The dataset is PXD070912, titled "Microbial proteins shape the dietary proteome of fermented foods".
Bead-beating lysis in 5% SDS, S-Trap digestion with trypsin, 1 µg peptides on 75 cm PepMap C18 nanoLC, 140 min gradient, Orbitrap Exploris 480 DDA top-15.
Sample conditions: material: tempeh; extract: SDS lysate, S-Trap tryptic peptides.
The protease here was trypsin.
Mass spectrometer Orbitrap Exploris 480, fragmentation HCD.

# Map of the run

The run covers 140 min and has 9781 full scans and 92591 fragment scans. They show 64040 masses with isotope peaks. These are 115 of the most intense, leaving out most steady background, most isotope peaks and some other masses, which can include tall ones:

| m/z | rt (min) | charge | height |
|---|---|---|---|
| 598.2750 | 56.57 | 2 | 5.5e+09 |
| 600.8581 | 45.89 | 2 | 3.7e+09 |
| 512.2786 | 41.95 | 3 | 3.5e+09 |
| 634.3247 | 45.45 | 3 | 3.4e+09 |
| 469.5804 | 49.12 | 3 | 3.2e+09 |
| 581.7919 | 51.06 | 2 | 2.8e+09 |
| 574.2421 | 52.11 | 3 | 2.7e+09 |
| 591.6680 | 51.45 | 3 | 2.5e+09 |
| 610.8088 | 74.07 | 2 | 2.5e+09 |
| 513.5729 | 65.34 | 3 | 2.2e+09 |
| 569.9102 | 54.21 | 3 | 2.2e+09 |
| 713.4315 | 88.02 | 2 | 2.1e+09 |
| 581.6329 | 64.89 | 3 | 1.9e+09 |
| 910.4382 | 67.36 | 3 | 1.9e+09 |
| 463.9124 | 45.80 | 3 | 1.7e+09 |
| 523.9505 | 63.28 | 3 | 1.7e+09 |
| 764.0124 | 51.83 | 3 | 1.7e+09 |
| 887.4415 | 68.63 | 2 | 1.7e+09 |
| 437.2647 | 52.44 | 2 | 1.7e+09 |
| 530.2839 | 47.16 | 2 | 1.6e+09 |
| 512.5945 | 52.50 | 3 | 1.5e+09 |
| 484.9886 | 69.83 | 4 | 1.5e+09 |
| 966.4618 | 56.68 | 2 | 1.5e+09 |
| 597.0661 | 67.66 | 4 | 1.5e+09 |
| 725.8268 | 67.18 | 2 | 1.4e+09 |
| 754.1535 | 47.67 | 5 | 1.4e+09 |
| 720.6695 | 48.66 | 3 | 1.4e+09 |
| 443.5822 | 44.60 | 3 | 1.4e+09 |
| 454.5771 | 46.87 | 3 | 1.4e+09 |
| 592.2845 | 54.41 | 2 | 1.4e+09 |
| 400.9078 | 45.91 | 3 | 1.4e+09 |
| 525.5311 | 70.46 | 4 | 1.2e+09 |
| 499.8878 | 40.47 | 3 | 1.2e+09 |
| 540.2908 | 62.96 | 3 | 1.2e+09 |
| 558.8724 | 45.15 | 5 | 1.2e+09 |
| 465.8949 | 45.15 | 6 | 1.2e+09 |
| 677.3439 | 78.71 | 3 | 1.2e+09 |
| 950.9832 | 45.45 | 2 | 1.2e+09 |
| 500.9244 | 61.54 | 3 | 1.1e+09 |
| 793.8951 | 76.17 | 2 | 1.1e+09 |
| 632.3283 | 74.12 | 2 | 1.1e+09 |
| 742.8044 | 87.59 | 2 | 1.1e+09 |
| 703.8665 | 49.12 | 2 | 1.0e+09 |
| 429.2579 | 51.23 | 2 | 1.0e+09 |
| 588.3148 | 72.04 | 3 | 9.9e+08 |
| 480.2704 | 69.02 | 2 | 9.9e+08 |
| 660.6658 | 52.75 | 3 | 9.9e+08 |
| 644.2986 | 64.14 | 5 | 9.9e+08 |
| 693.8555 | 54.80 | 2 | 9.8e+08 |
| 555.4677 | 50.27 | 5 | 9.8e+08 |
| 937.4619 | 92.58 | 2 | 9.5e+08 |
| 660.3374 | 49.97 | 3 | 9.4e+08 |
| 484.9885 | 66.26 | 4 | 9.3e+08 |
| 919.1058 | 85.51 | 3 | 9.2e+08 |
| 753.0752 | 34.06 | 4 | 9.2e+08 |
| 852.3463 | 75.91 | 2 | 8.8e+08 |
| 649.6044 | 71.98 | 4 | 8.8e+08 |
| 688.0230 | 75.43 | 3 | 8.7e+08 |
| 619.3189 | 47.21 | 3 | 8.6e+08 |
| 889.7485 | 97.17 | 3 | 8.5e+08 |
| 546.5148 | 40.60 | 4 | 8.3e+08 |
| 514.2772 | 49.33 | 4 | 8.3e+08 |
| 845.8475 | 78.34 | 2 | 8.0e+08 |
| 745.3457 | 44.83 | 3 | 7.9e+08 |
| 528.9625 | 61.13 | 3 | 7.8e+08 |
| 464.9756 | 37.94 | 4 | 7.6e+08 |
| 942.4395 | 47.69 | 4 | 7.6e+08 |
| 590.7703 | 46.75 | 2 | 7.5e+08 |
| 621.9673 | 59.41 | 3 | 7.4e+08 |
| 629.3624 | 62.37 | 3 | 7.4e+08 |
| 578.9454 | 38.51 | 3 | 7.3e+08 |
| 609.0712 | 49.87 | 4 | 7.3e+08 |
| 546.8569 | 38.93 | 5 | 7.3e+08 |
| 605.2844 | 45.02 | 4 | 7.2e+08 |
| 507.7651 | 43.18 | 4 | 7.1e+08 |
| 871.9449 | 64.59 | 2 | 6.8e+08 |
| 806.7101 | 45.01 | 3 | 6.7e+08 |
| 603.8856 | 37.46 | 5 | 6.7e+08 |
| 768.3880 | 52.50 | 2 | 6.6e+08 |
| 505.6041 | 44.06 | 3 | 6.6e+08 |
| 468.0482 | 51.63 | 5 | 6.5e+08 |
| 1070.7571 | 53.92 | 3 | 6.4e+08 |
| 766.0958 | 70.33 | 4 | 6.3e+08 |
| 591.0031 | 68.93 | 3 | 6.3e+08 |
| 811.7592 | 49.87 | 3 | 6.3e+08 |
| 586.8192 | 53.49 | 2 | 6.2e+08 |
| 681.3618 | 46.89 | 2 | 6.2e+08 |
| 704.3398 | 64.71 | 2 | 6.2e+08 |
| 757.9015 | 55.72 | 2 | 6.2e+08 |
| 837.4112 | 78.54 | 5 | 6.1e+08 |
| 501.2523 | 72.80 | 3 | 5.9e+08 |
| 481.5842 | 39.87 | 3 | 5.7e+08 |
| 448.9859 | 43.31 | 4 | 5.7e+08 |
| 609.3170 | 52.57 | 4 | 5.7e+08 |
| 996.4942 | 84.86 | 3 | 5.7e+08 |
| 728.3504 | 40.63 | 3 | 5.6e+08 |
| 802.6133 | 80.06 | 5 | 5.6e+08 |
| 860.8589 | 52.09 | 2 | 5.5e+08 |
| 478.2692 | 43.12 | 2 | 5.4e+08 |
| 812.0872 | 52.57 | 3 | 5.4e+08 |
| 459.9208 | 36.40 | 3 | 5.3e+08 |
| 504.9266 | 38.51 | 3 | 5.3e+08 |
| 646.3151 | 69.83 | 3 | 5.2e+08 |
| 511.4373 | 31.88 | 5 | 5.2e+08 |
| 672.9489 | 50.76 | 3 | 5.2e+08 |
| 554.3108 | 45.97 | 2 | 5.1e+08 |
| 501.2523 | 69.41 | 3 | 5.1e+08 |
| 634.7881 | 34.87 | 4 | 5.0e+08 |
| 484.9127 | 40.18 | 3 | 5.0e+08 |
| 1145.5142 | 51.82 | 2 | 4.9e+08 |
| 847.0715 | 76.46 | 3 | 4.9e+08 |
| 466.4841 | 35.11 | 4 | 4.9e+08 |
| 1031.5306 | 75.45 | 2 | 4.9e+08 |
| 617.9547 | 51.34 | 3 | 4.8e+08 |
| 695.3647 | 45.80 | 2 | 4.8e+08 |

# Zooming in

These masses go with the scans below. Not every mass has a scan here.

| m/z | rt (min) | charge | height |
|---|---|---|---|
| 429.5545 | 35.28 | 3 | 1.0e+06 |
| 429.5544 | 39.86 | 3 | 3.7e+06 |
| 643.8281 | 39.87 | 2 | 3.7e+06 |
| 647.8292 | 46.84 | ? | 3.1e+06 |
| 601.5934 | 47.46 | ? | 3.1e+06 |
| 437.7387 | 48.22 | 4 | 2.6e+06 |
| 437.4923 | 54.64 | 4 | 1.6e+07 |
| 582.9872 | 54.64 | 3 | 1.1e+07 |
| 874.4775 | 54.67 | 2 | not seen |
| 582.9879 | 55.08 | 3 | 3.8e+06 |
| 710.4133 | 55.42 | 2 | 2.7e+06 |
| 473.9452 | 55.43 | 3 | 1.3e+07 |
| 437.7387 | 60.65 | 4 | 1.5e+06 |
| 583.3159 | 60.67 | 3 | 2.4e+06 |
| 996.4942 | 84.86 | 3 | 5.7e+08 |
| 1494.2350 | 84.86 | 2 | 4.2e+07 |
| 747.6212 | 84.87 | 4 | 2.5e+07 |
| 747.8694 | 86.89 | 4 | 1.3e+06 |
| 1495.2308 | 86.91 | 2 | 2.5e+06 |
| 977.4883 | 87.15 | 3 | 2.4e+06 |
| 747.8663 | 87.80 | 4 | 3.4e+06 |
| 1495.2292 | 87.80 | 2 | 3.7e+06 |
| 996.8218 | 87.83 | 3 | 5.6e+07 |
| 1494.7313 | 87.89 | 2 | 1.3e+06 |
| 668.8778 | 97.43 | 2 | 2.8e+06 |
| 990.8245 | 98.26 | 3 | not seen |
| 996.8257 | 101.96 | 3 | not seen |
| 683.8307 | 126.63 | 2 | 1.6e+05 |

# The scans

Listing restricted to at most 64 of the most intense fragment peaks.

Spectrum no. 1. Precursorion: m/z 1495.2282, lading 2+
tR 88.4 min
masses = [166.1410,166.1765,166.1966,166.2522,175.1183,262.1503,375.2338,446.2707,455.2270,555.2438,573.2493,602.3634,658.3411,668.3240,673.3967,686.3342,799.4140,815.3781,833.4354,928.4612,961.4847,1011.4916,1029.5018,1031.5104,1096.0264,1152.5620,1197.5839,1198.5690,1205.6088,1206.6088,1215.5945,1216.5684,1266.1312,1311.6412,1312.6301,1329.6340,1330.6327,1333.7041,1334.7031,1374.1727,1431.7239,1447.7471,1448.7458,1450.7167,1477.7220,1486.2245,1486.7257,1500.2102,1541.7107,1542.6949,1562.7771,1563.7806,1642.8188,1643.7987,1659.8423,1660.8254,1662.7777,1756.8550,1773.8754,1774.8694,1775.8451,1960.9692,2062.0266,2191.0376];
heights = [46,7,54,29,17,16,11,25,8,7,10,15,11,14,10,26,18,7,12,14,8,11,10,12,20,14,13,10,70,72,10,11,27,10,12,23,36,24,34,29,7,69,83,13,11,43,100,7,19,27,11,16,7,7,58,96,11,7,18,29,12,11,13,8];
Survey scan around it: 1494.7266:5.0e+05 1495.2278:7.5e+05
Fragment ions: 175.12 y1; 262.15 y2; 375.23 y3; 446.27 y4; 555.24 b6-H2O; 573.25 b6; 602.36 y6; 658.34 a7; 668.32 b7-H2O; 673.40 y7; 686.33 b7; 799.41 b8; 833.44 y8; 928.46 b9; 961.48 y9; 1011.49 b10-H2O; 1029.50 b10; 1031.51 y18 2+; 1096.03 y19 2+; 1152.56 y20 2+; 1197.58 b11-H2O; 1205.61 y11; 1206.61 y11 M+1; 1215.59 b11; 1266.13 y23 2+; 1311.64 b12-H2O; 1312.63 b12-NH3; 1329.63 b12; 1330.63 y24 2+; 1333.70 y12; 1334.70 y12 M+1; 1374.17 y25 2+; 1431.72 y13-NH3; 1448.75 y13; 1486.22 parent-H2O 2+; 1486.73 parent-NH3 2+; 1541.71 b14; 1563.78 y14; 1642.82 y15-H2O; 1643.80 y15-NH3; 1660.83 y15; 1756.86 y16-H2O; 1774.87 y16; 1960.97 y17; 2191.04 y19
Peptide call: IESEGGLIETWNPN[Deamidated]N[Deamidated]KPFQC[Carbamidomethyl]AGVALSR, low, 45%; or IESEGGLIETWN[Deamidated]PN[Deamidated]NKPFQC[Carbamidomethyl]AGVALSR, very low, 30%; or IESEGGLIETWNPN[Deamidated]NKPFQC[Carbamidomethyl]AGVALSR with an M+1 precursor, very low, 5%

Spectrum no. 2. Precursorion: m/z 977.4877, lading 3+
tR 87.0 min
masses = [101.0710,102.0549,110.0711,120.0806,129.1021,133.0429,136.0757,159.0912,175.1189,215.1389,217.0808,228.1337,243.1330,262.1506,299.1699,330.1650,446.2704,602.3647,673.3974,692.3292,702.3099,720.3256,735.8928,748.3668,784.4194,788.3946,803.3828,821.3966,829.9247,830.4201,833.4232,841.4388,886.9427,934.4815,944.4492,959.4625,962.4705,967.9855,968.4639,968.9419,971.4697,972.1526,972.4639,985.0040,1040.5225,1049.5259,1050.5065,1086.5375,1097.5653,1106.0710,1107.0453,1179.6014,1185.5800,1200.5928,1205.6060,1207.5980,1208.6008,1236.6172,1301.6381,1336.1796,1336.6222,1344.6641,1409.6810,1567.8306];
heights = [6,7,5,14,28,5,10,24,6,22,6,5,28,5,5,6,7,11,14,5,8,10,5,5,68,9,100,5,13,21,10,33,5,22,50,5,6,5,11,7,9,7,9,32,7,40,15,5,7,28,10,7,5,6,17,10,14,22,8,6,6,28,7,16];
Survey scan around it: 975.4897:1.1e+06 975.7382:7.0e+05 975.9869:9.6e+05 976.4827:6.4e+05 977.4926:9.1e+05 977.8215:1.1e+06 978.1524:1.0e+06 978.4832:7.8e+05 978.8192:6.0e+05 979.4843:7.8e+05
Fragment ions: 101.07 Imm-Q; 102.05 Imm-E; 120.08 Imm-F; 159.09 Imm-W; 175.12 y1; 215.14 a2; 228.13 int. GGL; 243.13 b2; 262.15 y2; 299.17 int. AGVA; 330.17 b3; 446.27 y4; 602.36 y6; 673.40 y7; 1179.60 y21 2+; 1236.62 y23 2+; 1344.66 y25 2+
Peptide call: IESEGGLIETWNPNNKPFQCAGVALSR, fairly high, 90%

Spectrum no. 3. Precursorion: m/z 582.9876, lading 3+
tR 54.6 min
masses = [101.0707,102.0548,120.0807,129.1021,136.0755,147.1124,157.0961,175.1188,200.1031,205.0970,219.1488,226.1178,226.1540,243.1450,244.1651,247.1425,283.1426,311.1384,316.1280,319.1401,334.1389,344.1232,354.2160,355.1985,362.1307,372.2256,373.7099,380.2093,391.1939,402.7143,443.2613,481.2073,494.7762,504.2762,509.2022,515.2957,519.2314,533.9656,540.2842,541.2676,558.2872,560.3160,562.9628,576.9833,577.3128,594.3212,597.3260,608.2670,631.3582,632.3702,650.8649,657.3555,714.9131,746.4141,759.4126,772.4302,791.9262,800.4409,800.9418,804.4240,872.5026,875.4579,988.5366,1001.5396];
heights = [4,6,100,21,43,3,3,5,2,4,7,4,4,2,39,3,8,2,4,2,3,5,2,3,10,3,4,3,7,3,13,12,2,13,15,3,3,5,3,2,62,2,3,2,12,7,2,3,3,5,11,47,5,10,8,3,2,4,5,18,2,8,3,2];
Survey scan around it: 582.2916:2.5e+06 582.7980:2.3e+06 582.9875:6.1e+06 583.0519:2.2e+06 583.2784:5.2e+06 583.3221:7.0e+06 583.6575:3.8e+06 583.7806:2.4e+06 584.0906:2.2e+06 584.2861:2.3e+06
Fragment ions: 101.07 Imm-Q; 102.05 Imm-E; 120.08 Imm-F; 175.12 y1; 200.10 int. AQ; 205.10 b2; 243.15 int. NK; 319.14 b3; 373.71 y6 2+; 380.21 b7 2+; 391.19 y3; 443.26 int. NKLS; 494.78 y8 2+; 504.28 y4; 533.97 y14 3+; 558.29 b10 2+; 560.32 b5; 576.98 parent-H2O 3+; 577.31 parent-NH3 3+; 594.32 y10 2+; 631.36 b6; 632.37 y5; 650.86 y11 2+; 714.91 y12 2+; 746.41 y6; 759.41 b7; 791.93 y14-NH3 2+; 800.44 y14 2+; 800.94 y14 2+ M+1; 872.50 b8; 875.46 y7; 988.54 y8; 1001.54 b9
Peptide call: FGNKLAQIENKLSER, high, 99%

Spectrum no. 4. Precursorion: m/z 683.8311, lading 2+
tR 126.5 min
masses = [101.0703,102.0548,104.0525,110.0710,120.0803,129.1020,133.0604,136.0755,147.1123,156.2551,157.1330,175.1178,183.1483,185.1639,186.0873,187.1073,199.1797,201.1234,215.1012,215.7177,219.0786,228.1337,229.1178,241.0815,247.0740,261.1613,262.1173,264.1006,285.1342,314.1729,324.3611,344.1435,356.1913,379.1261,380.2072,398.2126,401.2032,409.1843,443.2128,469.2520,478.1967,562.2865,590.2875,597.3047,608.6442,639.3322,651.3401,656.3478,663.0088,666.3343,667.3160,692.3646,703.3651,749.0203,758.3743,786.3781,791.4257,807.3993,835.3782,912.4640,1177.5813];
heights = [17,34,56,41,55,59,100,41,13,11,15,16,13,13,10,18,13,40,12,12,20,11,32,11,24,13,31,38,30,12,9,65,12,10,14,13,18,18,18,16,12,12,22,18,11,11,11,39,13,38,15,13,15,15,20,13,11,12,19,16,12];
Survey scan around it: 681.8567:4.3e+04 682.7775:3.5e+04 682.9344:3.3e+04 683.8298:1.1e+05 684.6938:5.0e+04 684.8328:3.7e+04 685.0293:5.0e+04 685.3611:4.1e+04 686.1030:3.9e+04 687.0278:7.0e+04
Fragment ions: 104.05 Imm-M; 120.08 Imm-F; 133.06 y1; 201.12 a2; 229.12 b2; 247.07 y2-NH3; 264.10 y2; 314.17 int. VVD; 344.14 b3; 379.13 y3; 401.20 int. SVVD; 443.21 b4; 478.20 y4; 703.37 b6
Peptide call: DLDVFLSVVDMN, high, 99%

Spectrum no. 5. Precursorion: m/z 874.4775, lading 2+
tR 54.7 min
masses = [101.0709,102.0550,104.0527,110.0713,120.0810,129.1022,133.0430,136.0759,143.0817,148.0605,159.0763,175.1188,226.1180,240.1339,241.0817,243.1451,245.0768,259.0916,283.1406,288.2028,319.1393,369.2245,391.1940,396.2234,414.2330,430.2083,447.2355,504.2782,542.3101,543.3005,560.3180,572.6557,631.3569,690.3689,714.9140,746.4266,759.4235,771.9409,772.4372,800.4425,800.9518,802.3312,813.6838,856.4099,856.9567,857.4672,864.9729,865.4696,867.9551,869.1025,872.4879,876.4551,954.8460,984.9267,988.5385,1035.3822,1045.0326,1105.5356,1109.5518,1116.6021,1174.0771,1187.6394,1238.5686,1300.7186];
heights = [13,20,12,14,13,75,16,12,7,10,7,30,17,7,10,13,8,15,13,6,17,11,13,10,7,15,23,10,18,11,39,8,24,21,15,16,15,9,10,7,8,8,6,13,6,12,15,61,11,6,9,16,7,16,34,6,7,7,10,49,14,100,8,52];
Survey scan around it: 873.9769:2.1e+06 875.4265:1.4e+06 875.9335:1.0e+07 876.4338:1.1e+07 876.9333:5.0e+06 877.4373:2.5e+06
Fragment ions: 101.07 Imm-Q; 102.06 Imm-E; 120.08 Imm-F; 175.12 y1; 243.15 int. NK; 319.14 b3; 391.19 y3; 430.21 b4-NH3; 447.24 b4; 504.28 y4; 542.31 b5-H2O; 543.30 b5-NH3; 560.32 b5; 631.36 b6; 714.91 y12 2+; 746.43 y6; 759.42 b7; 771.94 y13 2+; 772.44 y13 2+ M+1; 800.44 y14 2+; 864.97 parent-H2O 2+; 865.47 parent-NH3 2+; 872.49 b8; 988.54 y8; 1116.60 y9; 1187.64 y10; 1300.72 y11
Peptide call: FGNKLAQIENKLSER with an M+1 precursor, high, 99%

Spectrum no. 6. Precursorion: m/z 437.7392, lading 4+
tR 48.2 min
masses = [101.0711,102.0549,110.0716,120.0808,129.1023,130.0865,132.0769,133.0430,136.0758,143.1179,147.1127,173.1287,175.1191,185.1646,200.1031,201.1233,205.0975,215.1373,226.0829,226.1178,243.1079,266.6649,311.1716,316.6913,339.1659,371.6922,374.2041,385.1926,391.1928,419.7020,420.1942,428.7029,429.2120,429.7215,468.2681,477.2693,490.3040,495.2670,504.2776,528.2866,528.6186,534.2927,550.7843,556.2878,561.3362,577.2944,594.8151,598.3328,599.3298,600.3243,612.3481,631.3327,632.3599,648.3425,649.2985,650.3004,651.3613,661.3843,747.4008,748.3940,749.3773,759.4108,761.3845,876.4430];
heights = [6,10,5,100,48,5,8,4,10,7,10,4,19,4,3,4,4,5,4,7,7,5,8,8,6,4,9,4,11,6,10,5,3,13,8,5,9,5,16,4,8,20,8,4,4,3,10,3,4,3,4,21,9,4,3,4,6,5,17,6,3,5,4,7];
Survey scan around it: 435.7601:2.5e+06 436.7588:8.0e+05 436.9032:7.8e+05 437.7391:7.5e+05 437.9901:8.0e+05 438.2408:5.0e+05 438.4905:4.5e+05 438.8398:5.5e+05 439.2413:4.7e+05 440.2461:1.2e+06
Against scan 3, the neutral mass is about 0.99 Da heavier. Shared peaks include scan 3's b2, b7, y1, y3 and y4. Shifted by that mass, divided by the ion's charge: that scan's y6 to 747.40, y6 2+ to 374.20, y7 to 876.44, y8 2+ to 495.27, y10 2+ to 594.82.
Fragment ions: 101.07 Imm-Q; 102.05 Imm-E; 120.08 Imm-F; 173.13 int. LS-CO; 175.12 y1; 200.10 int. AQ; 201.12 int. LS; 205.10 b2; 316.69 y5 2+; 374.20 y6 2+; 391.19 y3; 429.72 y7-H2O 2+; 477.27 y12 3+; 495.27 y8 2+; 504.28 y4; 534.29 y14 3+; 550.78 y9-NH3 2+; 594.82 y10 2+; 651.36 y11 2+; 747.40 y6; 759.41 b7; 876.44 y7
Peptide call: FGNKLAQIEN[Deamidated]KLSER, high, 99%

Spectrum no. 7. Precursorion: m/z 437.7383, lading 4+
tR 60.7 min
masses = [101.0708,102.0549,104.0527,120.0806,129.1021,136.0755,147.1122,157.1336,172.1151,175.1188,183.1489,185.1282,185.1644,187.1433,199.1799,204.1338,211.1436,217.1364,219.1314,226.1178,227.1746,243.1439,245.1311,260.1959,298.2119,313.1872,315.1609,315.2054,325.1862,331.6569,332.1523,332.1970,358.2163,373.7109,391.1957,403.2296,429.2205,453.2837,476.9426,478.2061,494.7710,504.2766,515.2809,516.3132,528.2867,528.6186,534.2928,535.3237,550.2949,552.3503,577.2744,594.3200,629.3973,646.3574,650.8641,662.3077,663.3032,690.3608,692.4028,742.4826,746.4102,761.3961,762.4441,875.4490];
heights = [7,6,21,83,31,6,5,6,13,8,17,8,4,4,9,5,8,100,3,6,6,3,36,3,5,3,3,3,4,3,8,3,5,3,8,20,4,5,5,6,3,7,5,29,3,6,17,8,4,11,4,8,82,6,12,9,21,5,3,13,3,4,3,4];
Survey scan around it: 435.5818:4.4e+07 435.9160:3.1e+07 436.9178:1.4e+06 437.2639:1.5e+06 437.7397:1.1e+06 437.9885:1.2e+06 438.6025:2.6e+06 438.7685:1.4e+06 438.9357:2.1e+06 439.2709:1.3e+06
Same precursor as scan 6, but 12 min later. A modification may sit on another residue here, which would move the fragments between the two sites. Recurring here: scan 6's y1, y3, y4 and y14 3+.
Fragment ions: 101.07 Imm-Q; 102.05 Imm-E; 120.08 Imm-F; 175.12 y1; 313.19 int. LAQ; 373.71 y6 2+; 391.20 y3; 429.22 y7-H2O 2+; 476.94 y12 3+; 494.77 y8 2+; 504.28 y4; 515.28 y13 3+; 534.29 y14 3+; 550.29 y9-NH3 2+; 594.32 y10 2+; 650.86 y11 2+; 746.41 y6; 875.45 y7
Peptide call: FGN[Deamidated]KLAQIENKLSER, fairly high, 90%

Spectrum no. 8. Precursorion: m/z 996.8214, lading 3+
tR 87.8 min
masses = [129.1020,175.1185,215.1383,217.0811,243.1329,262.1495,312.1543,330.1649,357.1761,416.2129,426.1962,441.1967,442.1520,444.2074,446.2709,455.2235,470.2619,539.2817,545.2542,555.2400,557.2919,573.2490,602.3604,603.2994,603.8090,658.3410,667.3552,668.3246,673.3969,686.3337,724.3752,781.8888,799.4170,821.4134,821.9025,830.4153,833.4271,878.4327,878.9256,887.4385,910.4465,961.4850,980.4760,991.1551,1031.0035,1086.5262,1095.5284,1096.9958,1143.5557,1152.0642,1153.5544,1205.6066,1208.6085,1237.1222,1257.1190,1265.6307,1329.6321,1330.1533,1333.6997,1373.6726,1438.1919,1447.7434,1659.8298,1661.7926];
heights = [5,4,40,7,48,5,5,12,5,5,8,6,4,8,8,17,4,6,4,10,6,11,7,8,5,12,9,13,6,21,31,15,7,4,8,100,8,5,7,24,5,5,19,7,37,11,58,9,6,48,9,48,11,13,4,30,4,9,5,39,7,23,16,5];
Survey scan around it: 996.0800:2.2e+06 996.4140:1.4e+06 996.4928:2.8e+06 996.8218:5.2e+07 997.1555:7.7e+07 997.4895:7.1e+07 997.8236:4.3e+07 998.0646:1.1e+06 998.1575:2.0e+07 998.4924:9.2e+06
Against scan 2, the neutral mass is about 58.00 Da heavier. Shared peaks include that scan's b2, b3, y1, y2, y4, y6 and y7. Shifted by that mass, divided by the ion's charge: that scan's y21 2+ to 1208.61, y23 2+ to 1265.63, y25 2+ to 1373.67.
Fragment ions: 175.12 y1; 215.14 a2; 217.08 int. ES; 243.13 b2; 262.15 y2; 312.15 b3-H2O; 330.16 b3; 357.18 int. EGGL; 441.20 b4-H2O; 446.27 y4; 455.22 int. PN[Deamidated]NK; 545.25 a6; 555.24 b6-H2O; 573.25 b6; 602.36 y6; 658.34 a7; 667.36 y12 2+; 668.32 b7-H2O; 673.40 y7; 686.33 b7; 724.38 y13 2+; 781.89 y14 2+; 799.42 b8; 821.41 y15-H2O 2+; 821.90 y15-NH3 2+; 830.42 y15 2+; 833.43 y8; 878.43 y16-H2O 2+; 878.93 y16-NH3 2+; 887.44 y16 2+; 910.45 b9-H2O; 961.49 y9; 980.48 y17 2+; 1031.00 y18 2+; 1095.53 y19 2+; 1143.56 y20-NH3 2+; 1152.06 y20 2+; 1205.61 y11; 1208.61 y21 2+; 1237.12 y22 2+; 1257.12 y23-NH3 2+; 1265.63 y23 2+; 1329.63 b12; 1330.15 y24 2+; 1333.70 y12; 1373.67 y25 2+; 1438.19 y26 2+; 1447.74 y13; 1659.83 y15
Peptide call: IESEGGLIETWNPN[Deamidated]NKPFQC[Carbamidomethyl]AGVALSR, high, 98%

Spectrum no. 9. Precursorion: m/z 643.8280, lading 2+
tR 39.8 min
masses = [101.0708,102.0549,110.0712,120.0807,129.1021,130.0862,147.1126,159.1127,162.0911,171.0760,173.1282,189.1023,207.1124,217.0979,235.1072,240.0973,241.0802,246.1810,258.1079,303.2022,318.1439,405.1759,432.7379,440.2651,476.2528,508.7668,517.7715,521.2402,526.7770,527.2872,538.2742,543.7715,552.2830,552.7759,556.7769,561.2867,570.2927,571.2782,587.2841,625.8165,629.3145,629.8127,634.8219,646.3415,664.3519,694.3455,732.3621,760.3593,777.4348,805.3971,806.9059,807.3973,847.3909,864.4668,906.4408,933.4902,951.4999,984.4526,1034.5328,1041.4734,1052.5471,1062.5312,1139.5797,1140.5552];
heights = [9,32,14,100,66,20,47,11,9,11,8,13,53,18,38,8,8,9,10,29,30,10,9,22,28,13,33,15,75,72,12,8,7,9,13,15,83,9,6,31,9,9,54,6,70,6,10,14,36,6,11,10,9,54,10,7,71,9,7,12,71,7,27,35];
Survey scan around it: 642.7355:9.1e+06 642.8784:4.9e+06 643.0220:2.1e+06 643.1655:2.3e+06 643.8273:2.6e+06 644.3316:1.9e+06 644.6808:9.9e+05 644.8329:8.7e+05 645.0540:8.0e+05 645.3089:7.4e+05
Fragment ions: 110.07 Imm-H; 120.08 Imm-F; 129.10 y1-H2O; 130.09 y1-NH3; 147.11 y1; 207.11 a2; 217.10 b2-H2O; 235.11 b2; 246.18 y2; 303.20 y3; 318.14 b3-H2O; 405.18 b4-H2O; 432.74 y8 2+; 440.27 y4; 476.25 y9 2+; 517.77 y10-H2O 2+; 521.24 b10 2+; 526.78 y10 2+; 527.29 y5; 561.29 y11-H2O 2+; 570.29 y11 2+; 634.82 parent-H2O 2+; 646.34 y6-H2O; 664.35 y6; 732.36 a7; 760.36 b7; 777.43 y7; 847.39 b8; 864.47 y8; 933.49 y9-H2O; 951.50 y9; 984.45 b9; 1034.53 y10-H2O; 1041.47 b10; 1052.55 y10; 1139.58 y11
Peptide call: FSTSSLHSHGVK, high, 99%

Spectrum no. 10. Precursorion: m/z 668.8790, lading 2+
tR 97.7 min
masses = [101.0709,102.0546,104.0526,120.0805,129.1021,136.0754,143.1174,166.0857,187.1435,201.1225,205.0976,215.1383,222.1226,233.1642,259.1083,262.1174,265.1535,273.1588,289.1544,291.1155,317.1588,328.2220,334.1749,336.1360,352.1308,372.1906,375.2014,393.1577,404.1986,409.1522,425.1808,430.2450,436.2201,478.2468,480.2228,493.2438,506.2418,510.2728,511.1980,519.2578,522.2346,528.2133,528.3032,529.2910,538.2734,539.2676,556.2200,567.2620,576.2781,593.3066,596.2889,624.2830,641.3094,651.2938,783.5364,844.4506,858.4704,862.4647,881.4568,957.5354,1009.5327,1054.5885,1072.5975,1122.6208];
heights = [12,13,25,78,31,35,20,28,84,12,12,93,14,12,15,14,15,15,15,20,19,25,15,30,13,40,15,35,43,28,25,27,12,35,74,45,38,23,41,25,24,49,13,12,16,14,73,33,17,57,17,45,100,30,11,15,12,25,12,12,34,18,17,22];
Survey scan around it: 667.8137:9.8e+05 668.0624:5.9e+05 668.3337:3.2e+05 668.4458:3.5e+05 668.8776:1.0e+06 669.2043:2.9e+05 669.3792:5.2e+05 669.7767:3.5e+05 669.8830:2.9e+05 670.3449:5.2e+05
Fragment ions: 120.08 Imm-F; 166.09 y1; 187.14 a2; 215.14 b2; 265.15 y2; 328.22 b3; 844.45 y8-H2O; 862.46 y8; 1009.53 y9; 1054.59 b10-H2O; 1072.60 b10; 1122.62 y10
Peptide call: TLLFGDKPVTVF, medium, 80%

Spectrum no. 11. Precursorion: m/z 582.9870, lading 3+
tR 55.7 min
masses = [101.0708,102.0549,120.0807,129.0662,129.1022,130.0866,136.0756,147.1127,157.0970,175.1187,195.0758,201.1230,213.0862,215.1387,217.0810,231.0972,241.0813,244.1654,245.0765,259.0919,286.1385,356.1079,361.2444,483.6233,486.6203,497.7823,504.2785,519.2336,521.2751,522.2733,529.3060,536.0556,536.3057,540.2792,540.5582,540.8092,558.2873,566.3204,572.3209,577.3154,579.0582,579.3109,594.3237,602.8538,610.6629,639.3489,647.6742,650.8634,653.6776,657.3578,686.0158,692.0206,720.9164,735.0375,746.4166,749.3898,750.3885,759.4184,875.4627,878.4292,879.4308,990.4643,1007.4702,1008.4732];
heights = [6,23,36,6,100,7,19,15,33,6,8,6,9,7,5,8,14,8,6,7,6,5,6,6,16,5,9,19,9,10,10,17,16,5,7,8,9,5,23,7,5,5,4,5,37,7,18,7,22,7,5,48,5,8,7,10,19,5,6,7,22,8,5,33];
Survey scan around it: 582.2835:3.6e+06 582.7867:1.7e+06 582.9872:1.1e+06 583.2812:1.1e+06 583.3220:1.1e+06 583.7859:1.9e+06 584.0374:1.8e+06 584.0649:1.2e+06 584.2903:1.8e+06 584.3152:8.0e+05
The same precursor as scan 3. The peaks in common include scan 3's b7, b10 2+, y1, y4, y6, y7, y10 2+ and y11 2+.
Fragment ions: 101.07 Imm-Q; 102.05 Imm-E; 120.08 Imm-F; 175.12 y1; 504.28 y4; 558.29 b10 2+; 577.32 parent-NH3 3+; 594.32 y10 2+; 650.86 y11 2+; 746.42 y6; 759.42 b7; 875.46 y7
Peptide call: FGNKLAQIENKLSER, fairly high, 90%

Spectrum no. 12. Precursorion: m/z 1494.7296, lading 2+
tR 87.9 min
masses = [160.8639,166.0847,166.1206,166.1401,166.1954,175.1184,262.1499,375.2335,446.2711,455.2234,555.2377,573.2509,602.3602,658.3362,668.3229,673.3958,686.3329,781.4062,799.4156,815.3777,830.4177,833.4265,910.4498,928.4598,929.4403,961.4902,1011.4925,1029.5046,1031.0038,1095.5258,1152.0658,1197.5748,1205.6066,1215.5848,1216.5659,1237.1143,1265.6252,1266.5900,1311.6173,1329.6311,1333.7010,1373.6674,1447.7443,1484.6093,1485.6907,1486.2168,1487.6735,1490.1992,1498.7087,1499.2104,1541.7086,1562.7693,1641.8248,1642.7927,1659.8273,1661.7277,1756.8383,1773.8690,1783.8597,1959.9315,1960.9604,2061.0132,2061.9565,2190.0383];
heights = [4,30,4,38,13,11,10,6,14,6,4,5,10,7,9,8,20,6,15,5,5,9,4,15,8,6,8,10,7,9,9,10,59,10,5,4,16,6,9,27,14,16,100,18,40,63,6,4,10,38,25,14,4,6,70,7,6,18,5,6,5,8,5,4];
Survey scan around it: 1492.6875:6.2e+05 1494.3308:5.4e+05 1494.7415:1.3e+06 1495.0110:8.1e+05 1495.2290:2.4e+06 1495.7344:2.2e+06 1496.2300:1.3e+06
The same neutral mass as scan 8, in a different charge state and at about the same time. Recurring here: that scan's y15, y15 2+, y18 2+, y19 2+, y20 2+, y22 2+, y23 2+ and y25 2+.
Fragment ions: 175.12 y1; 262.15 y2; 375.23 y3; 446.27 y4; 455.22 int. PN[Deamidated]NK; 555.24 b6-H2O; 573.25 b6; 602.36 y6; 658.34 a7; 668.32 b7-H2O; 673.40 y7; 686.33 b7; 781.41 b8-H2O; 799.42 b8; 830.42 y15 2+; 833.43 y8; 910.45 b9-H2O; 928.46 b9; 961.49 y9; 1011.49 b10-H2O; 1029.50 b10; 1031.00 y18 2+; 1095.53 y19 2+; 1152.07 y20 2+; 1197.57 b11-H2O; 1205.61 y11; 1215.58 b11; 1237.11 y22 2+; 1265.63 y23 2+; 1311.62 b12-H2O; 1329.63 b12; 1333.70 y12; 1373.67 y25 2+; 1447.74 y13; 1486.22 parent-NH3 2+; 1541.71 b14; 1562.77 y14; 1641.82 y15-H2O; 1642.79 y15-NH3; 1659.83 y15; 1756.84 y16-NH3; 1773.87 y16; 1783.86 b16; 1959.93 y17; 2061.01 y18; 2190.04 y19
Peptide call: IESEGGLIETWNPN[Deamidated]NKPFQC[Carbamidomethyl]AGVALSR, high, 98%

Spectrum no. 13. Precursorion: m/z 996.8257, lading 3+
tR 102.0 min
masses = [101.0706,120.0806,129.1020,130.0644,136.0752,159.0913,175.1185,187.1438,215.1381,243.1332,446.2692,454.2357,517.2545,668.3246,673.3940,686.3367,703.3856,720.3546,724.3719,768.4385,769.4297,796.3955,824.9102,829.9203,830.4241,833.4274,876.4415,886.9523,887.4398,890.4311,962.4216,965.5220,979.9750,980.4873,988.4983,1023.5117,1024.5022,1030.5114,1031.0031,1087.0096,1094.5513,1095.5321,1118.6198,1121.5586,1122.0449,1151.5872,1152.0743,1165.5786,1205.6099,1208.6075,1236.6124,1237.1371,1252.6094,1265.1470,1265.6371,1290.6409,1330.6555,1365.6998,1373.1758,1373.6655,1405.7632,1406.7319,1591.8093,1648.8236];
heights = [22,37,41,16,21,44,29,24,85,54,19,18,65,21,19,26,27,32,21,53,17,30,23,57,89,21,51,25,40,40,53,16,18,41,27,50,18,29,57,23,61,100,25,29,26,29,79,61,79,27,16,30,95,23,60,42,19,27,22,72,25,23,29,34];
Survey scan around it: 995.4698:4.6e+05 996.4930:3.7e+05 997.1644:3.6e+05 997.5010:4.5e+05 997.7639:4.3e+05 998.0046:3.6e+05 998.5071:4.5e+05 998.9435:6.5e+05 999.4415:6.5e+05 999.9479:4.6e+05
Fragment ions: 101.07 Imm-Q; 120.08 Imm-F; 159.09 Imm-W; 175.12 y1; 215.14 a2; 243.13 b2; 446.27 y4; 668.32 b7-H2O; 673.39 y7; 686.34 b7; 724.37 y13 2+; 830.42 y15 2+; 833.43 y8; 887.44 y16 2+; 980.49 y17 2+; 1031.00 y18 2+; 1087.01 y19-NH3 2+; 1095.53 y19 2+; 1152.07 y20 2+; 1205.61 y11; 1208.61 y21 2+; 1237.14 y22 2+; 1265.64 y23 2+; 1373.67 y25 2+
Peptide call: IESEGGLIETWNPN[Deamidated]NKPFQC[Carbamidomethyl]AGVALSR, low, 45%; or IESEGGLIETWN[Deamidated]PNNKPFQC[Carbamidomethyl]AGVALSR, very low, 35%; or IESEGGLIETWNPNN[Deamidated]KPFQC[Carbamidomethyl]AGVALSR, very low, 15%

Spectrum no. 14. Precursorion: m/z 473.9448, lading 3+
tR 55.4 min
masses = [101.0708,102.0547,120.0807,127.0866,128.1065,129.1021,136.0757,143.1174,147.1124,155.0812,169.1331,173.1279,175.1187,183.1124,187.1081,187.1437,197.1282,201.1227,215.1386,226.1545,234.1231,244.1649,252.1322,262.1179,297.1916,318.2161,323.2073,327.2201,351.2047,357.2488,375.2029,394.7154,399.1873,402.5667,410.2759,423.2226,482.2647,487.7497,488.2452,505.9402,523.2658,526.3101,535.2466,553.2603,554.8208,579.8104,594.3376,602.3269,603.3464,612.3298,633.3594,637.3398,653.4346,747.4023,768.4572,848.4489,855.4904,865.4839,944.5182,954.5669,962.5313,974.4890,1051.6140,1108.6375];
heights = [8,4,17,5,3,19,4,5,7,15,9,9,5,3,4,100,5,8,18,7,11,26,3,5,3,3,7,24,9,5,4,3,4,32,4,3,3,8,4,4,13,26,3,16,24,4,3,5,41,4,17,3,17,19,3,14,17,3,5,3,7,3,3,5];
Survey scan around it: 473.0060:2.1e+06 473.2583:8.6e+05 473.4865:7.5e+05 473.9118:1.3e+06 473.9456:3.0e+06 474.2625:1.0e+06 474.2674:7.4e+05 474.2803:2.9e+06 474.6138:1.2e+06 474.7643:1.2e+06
Fragment ions: 127.09 int. PG-CO; 129.10 y1-H2O; 147.11 y1; 155.08 int. PG; 187.11 int. VS; 187.14 a2; 197.13 b2-H2O; 215.14 b2; 226.15 y2-H2O; 244.16 y2; 252.13 int. PGP; 297.19 int. PAK; 327.22 y6 2+; 351.20 b4-H2O; 357.25 y3; 399.19 int. PVSD; 402.57 y12 3+; 410.28 int. PAKL; 526.31 y10 2+; 553.26 int. PGPVSD; 554.82 y11 2+; 594.34 y12-H2O 2+; 603.35 y12 2+; 653.43 y6; 768.46 y7; 855.49 y8; 954.57 y9; 1051.61 y10; 1108.64 y11
Peptide call: TLPGPVSDPAKLPK, high, 99%

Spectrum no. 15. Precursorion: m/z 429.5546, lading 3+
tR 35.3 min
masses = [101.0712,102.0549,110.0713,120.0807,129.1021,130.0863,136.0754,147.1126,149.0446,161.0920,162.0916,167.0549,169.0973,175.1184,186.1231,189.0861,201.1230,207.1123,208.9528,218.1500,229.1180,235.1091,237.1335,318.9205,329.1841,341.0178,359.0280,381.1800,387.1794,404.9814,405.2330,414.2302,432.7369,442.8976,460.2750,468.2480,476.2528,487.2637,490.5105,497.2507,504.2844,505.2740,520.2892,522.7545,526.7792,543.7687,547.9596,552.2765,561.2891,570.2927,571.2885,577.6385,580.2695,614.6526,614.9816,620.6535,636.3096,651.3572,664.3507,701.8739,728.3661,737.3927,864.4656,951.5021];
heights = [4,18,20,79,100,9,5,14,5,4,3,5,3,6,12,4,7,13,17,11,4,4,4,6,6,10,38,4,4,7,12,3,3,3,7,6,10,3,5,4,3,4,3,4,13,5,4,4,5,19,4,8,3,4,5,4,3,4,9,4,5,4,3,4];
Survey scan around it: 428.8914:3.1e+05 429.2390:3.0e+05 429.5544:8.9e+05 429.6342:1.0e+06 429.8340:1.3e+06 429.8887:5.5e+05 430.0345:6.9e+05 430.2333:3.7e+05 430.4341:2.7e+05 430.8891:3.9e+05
Same neutral mass as scan 9, at another charge, but 5 min earlier. Recurring here: that scan's y1, y6, y8, y8 2+, y9, y9 2+, y10 2+ and y11 2+.
Fragment ions: 110.07 Imm-H; 120.08 Imm-F; 129.10 y1-H2O; 130.09 y1-NH3; 147.11 y1; 207.11 a2; 235.11 b2; 432.74 y8 2+; 476.25 y9 2+; 526.78 y10 2+; 561.29 y11-H2O 2+; 570.29 y11 2+; 664.35 y6; 864.47 y8; 951.50 y9
Peptide call: FSTSSLHSHGVK, high, 99%

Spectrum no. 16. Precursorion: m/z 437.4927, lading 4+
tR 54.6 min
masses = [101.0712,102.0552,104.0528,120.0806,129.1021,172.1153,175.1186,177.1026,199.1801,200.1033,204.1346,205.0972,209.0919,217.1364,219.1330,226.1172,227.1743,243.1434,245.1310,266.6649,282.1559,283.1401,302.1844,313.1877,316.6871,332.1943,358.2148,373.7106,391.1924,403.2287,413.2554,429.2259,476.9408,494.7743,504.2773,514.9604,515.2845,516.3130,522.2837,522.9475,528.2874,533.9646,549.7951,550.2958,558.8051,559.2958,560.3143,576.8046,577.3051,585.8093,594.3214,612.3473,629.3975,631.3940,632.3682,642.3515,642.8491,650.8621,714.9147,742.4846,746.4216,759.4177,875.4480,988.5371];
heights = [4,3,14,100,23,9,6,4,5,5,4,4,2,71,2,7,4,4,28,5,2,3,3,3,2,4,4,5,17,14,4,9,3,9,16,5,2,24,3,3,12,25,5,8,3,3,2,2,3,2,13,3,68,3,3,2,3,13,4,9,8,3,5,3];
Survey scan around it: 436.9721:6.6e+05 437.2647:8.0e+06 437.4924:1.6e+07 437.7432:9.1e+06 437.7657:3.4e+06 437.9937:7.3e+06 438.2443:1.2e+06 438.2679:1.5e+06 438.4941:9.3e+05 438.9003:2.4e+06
Same neutral mass as scan 3, in a different charge state and at about the same time. Shared peaks include scan 3's y6 2+, y7, y8, y8 2+, y10 2+, y11 2+, y12 2+ and y14 3+.
Fragment ions: 101.07 Imm-Q; 102.06 Imm-E; 120.08 Imm-F; 175.12 y1; 177.10 a2; 200.10 int. AQ; 205.10 b2; 243.14 int. NK; 313.19 int. LAQ; 316.69 y5 2+; 373.71 y6 2+; 391.19 y3; 429.23 b4-H2O; 476.94 y12 3+; 494.77 y8 2+; 504.28 y4; 514.96 y13 3+; 533.96 y14 3+; 549.80 y9-H2O 2+; 550.30 y9-NH3 2+; 558.81 y9 2+; 560.31 b5; 585.81 y10-NH3 2+; 594.32 y10 2+; 632.37 y5; 642.35 y11-NH3 2+; 642.85 y11-NH3 2+ M+1; 650.86 y11 2+; 714.91 y12 2+; 746.42 y6; 759.42 b7; 875.45 y7; 988.54 y8
Peptide call: FGNKLAQIENKLSER, high, 99%

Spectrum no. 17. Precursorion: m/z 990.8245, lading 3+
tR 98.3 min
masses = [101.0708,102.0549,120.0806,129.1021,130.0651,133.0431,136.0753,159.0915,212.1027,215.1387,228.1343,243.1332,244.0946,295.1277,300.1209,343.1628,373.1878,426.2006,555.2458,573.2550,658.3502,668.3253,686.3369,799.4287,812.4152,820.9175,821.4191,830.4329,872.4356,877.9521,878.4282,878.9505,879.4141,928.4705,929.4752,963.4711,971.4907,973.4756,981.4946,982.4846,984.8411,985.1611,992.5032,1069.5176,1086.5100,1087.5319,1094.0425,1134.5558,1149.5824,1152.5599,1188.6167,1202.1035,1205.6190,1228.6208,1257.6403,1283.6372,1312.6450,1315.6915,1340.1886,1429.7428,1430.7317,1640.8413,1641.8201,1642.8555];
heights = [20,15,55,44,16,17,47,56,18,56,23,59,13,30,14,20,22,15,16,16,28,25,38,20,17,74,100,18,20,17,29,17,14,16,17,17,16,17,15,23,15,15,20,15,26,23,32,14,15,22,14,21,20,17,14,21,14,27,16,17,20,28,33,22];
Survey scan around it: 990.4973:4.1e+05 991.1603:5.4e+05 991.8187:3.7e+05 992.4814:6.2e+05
Fragment ions: 101.07 Imm-Q; 102.05 Imm-E; 120.08 Imm-F; 133.04 Imm-C(cam); 159.09 Imm-W; 212.10 int. NP; 215.14 a2; 228.13 int. GGL; 243.13 b2; 244.09 int. EGG; 373.19 int. PFQ; 555.25 b6-H2O; 573.26 b6; 658.35 y12-H2O 2+; 668.33 b7-H2O; 686.34 b7; 799.43 b8; 812.42 y15-H2O 2+; 821.42 y15 2+; 878.43 y16 2+; 928.47 b9; 929.48 b9 M+1; 971.49 y17 2+; 985.16 parent-NH3 3+; 1069.52 b19 2+; 1086.51 y19 2+; 1134.56 y20-NH3 2+; 1205.62 y11; 1312.65 y24-NH3 2+; 1315.69 y12-H2O; 1430.73 y13; 1641.82 y15
Peptide call: IESEGGLIETWNPNN[Ammonia-loss]KPFQC[Carbamidomethyl]AGVALSR, very low, 30%; or IESEGGLIETWNPN[Ammonia-loss]NKPFQC[Carbamidomethyl]AGVALSR, very low, 10%

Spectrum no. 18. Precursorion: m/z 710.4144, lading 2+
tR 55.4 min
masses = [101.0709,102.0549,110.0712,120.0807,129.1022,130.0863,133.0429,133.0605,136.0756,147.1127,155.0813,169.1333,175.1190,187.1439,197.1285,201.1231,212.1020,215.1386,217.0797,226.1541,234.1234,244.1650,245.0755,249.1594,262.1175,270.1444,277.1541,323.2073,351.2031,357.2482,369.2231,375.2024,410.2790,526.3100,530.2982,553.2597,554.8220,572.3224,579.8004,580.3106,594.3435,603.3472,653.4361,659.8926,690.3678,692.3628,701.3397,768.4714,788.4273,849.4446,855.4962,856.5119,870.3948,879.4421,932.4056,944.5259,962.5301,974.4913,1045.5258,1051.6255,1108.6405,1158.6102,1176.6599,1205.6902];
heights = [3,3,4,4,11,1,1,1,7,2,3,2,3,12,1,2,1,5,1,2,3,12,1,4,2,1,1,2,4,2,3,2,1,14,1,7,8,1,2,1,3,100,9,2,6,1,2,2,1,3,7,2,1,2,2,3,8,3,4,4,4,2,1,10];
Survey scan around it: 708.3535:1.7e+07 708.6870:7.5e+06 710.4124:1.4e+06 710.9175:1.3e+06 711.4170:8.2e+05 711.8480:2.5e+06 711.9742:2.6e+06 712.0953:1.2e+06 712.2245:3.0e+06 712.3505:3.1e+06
The same neutral mass as scan 14, at another charge and at about the same time. Shared peaks include that scan's y6, y7, y8, y10, y10 2+, y11, y11 2+ and y12 2+.
Fragment ions: 129.10 y1-H2O; 130.09 y1-NH3; 147.11 y1; 155.08 int. PG; 187.14 a2; 197.13 b2-H2O; 215.14 b2; 226.15 y2-H2O; 244.17 y2; 351.20 b4-H2O; 357.25 y3; 410.28 int. PAKL; 526.31 y10 2+; 553.26 int. PGPVSD; 554.82 y11 2+; 594.34 y12-H2O 2+; 603.35 y12 2+; 653.44 y6; 659.89 y13 2+; 768.47 y7; 855.50 y8; 1051.63 y10; 1108.64 y11; 1176.66 b12; 1205.69 y12
Peptide call: TLPGPVSDPAKLPK, high, 99%

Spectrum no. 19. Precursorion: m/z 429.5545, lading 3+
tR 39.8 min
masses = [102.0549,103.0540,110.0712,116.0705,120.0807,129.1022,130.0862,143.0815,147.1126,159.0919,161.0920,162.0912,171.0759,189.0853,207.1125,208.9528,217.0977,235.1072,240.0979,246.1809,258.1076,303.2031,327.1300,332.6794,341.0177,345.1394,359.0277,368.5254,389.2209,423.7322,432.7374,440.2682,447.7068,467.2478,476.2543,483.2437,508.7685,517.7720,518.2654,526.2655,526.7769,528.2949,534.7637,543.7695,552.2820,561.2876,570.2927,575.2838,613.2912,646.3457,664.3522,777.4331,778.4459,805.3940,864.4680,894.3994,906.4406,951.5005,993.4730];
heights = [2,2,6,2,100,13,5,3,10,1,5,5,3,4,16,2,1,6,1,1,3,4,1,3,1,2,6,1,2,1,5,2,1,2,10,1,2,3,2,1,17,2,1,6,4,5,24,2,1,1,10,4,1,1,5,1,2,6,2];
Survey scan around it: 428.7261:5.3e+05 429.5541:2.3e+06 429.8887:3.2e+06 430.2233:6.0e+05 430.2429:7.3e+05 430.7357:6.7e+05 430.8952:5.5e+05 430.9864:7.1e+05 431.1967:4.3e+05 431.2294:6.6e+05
The same neutral mass as scan 9, in a different charge state and at about the same time. Shared peaks include scan 9's y6, y7, y8, y8 2+, y9, y9 2+, y10 2+ and y11 2+.
Fragment ions: 110.07 Imm-H; 120.08 Imm-F; 129.10 y1-H2O; 130.09 y1-NH3; 147.11 y1; 161.09 int. ST-CO; 171.08 int. ST-H2O; 189.09 int. ST; 207.11 a2; 217.10 b2-H2O; 235.11 b2; 246.18 y2; 303.20 y3; 332.68 y6 2+; 389.22 y7 2+; 423.73 y8-H2O 2+; 432.74 y8 2+; 467.25 y9-H2O 2+; 476.25 y9 2+; 517.77 y10-H2O 2+; 518.27 y10-NH3 2+; 526.78 y10 2+; 561.29 y11-H2O 2+; 570.29 y11 2+; 646.35 y6-H2O; 664.35 y6; 777.43 y7; 864.47 y8; 951.50 y9
Peptide call: FSTSSLHSHGVK, high, 99%

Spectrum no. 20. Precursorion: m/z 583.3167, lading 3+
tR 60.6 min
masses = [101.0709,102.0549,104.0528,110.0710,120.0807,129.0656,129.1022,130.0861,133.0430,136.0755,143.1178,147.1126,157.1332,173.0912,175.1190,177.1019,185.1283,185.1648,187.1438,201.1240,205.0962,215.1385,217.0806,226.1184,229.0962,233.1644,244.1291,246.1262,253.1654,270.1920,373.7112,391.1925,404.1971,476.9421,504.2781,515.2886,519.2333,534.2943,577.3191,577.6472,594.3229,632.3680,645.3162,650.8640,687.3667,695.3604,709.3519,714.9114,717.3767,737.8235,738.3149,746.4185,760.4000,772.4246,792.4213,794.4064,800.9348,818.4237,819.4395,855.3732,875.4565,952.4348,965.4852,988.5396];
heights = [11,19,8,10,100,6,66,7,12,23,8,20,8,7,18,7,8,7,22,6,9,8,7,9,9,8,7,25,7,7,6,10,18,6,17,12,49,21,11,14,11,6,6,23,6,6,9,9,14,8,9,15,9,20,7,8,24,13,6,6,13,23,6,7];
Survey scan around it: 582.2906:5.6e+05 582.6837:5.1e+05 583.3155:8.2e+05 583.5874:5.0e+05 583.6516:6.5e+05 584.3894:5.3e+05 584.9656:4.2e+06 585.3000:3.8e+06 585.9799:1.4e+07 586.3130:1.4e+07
The same neutral mass as scan 6, in a different charge state, but 12 min later. A modification may sit on another residue here, which would move the fragments between the two sites. Recurring here: scan 6's b2, y1, y3, y4 and y14 3+.
Fragment ions: 101.07 Imm-Q; 102.05 Imm-E; 120.08 Imm-F; 175.12 y1; 177.10 a2; 205.10 b2; 244.13 y4-NH3 2+; 373.71 y6 2+; 391.19 y3; 476.94 y12 3+; 504.28 y4; 515.29 y13 3+; 534.29 y14 3+; 594.32 y10 2+; 632.37 y5; 650.86 y11 2+; 714.91 y12 2+; 746.42 y6; 760.40 b7; 772.42 y13 2+; 792.42 y14-NH3 2+; 800.93 y14 2+; 875.46 y7; 988.54 y8
Peptide call: FGN[Deamidated]KLAQIENKLSER, high, 99%

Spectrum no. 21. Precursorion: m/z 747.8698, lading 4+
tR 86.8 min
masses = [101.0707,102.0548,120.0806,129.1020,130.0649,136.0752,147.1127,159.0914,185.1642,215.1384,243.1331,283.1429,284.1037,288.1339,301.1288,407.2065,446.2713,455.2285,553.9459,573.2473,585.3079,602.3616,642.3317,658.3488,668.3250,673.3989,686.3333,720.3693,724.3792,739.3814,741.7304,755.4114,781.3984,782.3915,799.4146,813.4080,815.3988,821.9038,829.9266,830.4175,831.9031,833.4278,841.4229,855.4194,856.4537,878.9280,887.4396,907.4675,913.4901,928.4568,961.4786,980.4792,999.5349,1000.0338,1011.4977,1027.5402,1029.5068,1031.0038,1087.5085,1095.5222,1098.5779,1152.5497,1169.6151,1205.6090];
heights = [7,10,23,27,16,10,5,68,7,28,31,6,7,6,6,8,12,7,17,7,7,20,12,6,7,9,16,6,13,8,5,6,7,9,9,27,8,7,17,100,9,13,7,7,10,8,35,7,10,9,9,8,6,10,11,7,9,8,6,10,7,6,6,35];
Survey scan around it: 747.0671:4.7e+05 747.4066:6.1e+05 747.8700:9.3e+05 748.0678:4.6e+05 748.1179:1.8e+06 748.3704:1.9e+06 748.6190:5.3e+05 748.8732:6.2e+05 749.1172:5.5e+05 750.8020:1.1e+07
Fragment ions: 101.07 Imm-Q; 102.05 Imm-E; 120.08 Imm-F; 159.09 Imm-W; 215.14 a2; 243.13 b2; 288.13 int. TW; 446.27 y4; 573.25 b6; 602.36 y6; 658.35 y12-H2O 2+; 668.33 b7-H2O; 673.40 y7; 686.33 b7; 724.38 y13 2+; 781.40 y14 2+; 799.41 b8; 829.93 y15 2+; 833.43 y8; 878.93 y16-NH3 2+; 887.44 y16 2+; 928.46 b9; 961.48 y9; 980.48 y17 2+; 1011.50 b10-H2O; 1029.51 b10; 1031.00 y18 2+; 1095.52 y19 2+; 1205.61 y11
Peptide call: IESEGGLIETWN[Deamidated]PNNKPFQC[Carbamidomethyl]AGVALSR, low, 45%; or IESEGGLIETWNPN[Deamidated]NKPFQC[Carbamidomethyl]AGVALSR, low, 45%

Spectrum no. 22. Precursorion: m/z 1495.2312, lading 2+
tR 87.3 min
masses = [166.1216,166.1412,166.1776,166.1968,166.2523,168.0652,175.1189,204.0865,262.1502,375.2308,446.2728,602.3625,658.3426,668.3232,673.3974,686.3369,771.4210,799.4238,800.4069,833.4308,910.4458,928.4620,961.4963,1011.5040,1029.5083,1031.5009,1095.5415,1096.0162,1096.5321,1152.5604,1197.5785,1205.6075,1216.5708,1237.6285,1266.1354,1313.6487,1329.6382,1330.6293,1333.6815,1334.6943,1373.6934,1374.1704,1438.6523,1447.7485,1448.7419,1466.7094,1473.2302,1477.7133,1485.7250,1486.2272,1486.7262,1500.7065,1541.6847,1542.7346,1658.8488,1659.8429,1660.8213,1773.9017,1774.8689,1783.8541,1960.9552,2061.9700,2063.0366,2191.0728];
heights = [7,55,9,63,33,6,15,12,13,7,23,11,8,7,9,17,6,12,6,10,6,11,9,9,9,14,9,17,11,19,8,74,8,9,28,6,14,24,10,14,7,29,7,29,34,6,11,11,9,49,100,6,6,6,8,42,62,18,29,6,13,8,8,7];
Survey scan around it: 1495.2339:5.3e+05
Against scan 12, this peptide measures about 1.00 Da heavier. Shared peaks include that scan's y3, y4, y6, y7, y8, y9, y11 and y12. Moved by the same mass, divided by the ion's charge: that scan's y13 to 1448.74, y15 to 1660.82, y16 to 1774.87, y17 to 1960.96, y18 2+ to 1031.50.
Fragment ions: 175.12 y1; 262.15 y2; 375.23 y3; 446.27 y4; 602.36 y6; 658.34 a7; 668.32 b7-H2O; 673.40 y7; 686.34 b7; 771.42 a8; 799.42 b8; 833.43 y8; 910.45 b9-H2O; 928.46 b9; 961.50 y9; 1011.50 b10-H2O; 1029.51 b10; 1031.50 y18 2+; 1096.02 y19 2+; 1152.56 y20 2+; 1197.58 b11-H2O; 1205.61 y11; 1237.63 y22 2+; 1266.14 y23 2+; 1329.64 b12; 1330.63 y24 2+; 1333.68 y12; 1334.69 y12 M+1; 1374.17 y25 2+; 1438.65 y26 2+; 1448.74 y13; 1486.23 parent-H2O 2+; 1486.73 parent-NH3 2+; 1541.68 b14; 1660.82 y15; 1774.87 y16; 1960.96 y17; 2061.97 y18
Peptide call: IESEGGLIETWNPN[Deamidated]N[Deamidated]KPFQC[Carbamidomethyl]AGVALSR, low, 60%; or IESEGGLIETWN[Deamidated]PN[Deamidated]NKPFQC[Carbamidomethyl]AGVALSR, very low, 30%

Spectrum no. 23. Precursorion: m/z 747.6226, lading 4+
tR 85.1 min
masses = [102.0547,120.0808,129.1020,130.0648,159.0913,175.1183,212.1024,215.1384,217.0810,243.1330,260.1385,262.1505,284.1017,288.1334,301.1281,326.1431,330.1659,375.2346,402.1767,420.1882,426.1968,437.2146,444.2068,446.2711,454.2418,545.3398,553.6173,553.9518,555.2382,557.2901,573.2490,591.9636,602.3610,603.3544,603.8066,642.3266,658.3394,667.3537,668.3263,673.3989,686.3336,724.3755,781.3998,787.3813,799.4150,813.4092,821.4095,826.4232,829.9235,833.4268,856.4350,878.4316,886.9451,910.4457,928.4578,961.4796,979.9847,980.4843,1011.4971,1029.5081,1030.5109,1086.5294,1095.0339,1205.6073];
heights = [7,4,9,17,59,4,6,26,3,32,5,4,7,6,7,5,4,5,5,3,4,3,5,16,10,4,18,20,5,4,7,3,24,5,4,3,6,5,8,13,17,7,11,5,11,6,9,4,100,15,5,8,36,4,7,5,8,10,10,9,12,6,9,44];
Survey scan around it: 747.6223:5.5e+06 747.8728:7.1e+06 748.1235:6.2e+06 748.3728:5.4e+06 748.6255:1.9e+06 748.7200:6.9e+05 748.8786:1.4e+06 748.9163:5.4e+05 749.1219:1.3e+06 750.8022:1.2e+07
Against scan 2, this peptide measures about 57.02 Da heavier. The peaks in common include that scan's b2, b3, y1, y2, y4, y6 and y7.
Fragment ions: 102.05 Imm-E; 120.08 Imm-F; 159.09 Imm-W; 175.12 y1; 212.10 int. NP; 215.14 a2; 217.08 int. ES; 243.13 b2; 260.14 int. TW-CO; 262.15 y2; 288.13 int. TW; 301.13 int. WN; 326.14 int. NPN; 330.17 b3; 375.23 y3; 402.18 int. TWN; 446.27 y4; 454.24 int. PNNK; 545.34 y5; 553.62 y15 3+; 553.95 y15 3+ M+1; 555.24 b6-H2O; 573.25 b6; 602.36 y6; 658.34 a7; 667.35 y12 2+; 668.33 b7-H2O; 673.40 y7; 686.33 b7; 724.38 y13 2+; 781.40 y14 2+; 799.42 b8; 821.41 y15-NH3 2+; 829.92 y15 2+; 833.43 y8; 878.43 y16-NH3 2+; 886.95 y16 2+; 910.45 b9-H2O; 928.46 b9; 961.48 y9; 979.98 y17 2+; 980.48 y17 2+ M+1; 1011.50 b10-H2O; 1029.51 b10; 1030.51 y18 2+; 1095.03 y19 2+; 1205.61 y11
Peptide call: IESEGGLIETWNPNNKPFQC[Carbamidomethyl]AGVALSR, high, 99%

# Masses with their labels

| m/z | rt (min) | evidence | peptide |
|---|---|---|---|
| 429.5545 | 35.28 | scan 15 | FSTSSLHSHGVK |
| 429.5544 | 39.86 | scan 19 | FSTSSLHSHGVK |
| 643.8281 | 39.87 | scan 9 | FSTSSLHSHGVK |
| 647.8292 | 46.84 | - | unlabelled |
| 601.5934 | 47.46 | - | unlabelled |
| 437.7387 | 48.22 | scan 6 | FGNKLAQIEN[Deamidated]KLSER |
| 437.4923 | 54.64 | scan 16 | FGNKLAQIENKLSER |
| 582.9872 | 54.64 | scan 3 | FGNKLAQIENKLSER |
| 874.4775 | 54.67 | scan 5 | FGNKLAQIENKLSER with an M+1 precursor |
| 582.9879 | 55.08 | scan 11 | FGNKLAQIENKLSER |
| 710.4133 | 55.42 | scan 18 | TLPGPVSDPAKLPK |
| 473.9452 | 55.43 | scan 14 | TLPGPVSDPAKLPK |
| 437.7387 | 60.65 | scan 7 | FGN[Deamidated]KLAQIENKLSER |
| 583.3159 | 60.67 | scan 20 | FGN[Deamidated]KLAQIENKLSER |
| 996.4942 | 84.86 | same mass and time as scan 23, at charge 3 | IESEGGLIETWNPNNKPFQC[Carbamidomethyl]AGVALSR |
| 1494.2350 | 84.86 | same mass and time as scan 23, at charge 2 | IESEGGLIETWNPNNKPFQC[Carbamidomethyl]AGVALSR |
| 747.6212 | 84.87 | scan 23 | IESEGGLIETWNPNNKPFQC[Carbamidomethyl]AGVALSR |
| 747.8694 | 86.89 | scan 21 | IESEGGLIETWN[Deamidated]PNNKPFQC[Carbamidomethyl]AGVALSR (site uncertain) |
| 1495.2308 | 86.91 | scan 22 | IESEGGLIETWNPN[Deamidated]N[Deamidated]KPFQC[Carbamidomethyl]AGVALSR (site uncertain) |
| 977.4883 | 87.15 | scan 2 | IESEGGLIETWNPNNKPFQCAGVALSR |
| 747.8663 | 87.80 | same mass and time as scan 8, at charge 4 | IESEGGLIETWNPN[Deamidated]NKPFQC[Carbamidomethyl]AGVALSR |
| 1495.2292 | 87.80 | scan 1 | IESEGGLIETWNPN[Deamidated]N[Deamidated]KPFQC[Carbamidomethyl]AGVALSR (modification uncertain) |
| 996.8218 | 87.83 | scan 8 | IESEGGLIETWNPN[Deamidated]NKPFQC[Carbamidomethyl]AGVALSR |
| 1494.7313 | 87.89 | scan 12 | IESEGGLIETWNPN[Deamidated]NKPFQC[Carbamidomethyl]AGVALSR |
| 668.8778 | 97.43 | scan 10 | TLLFGDKPVTVF (uncertain) |
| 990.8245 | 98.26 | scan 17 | IESEGGLIETWNPNN[Ammonia-loss]KPFQC[Carbamidomethyl]AGVALSR (only a guess) |
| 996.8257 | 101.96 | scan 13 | IESEGGLIETWNPN[Deamidated]NKPFQC[Carbamidomethyl]AGVALSR (site uncertain) |
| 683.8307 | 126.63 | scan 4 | DLDVFLSVVDMN |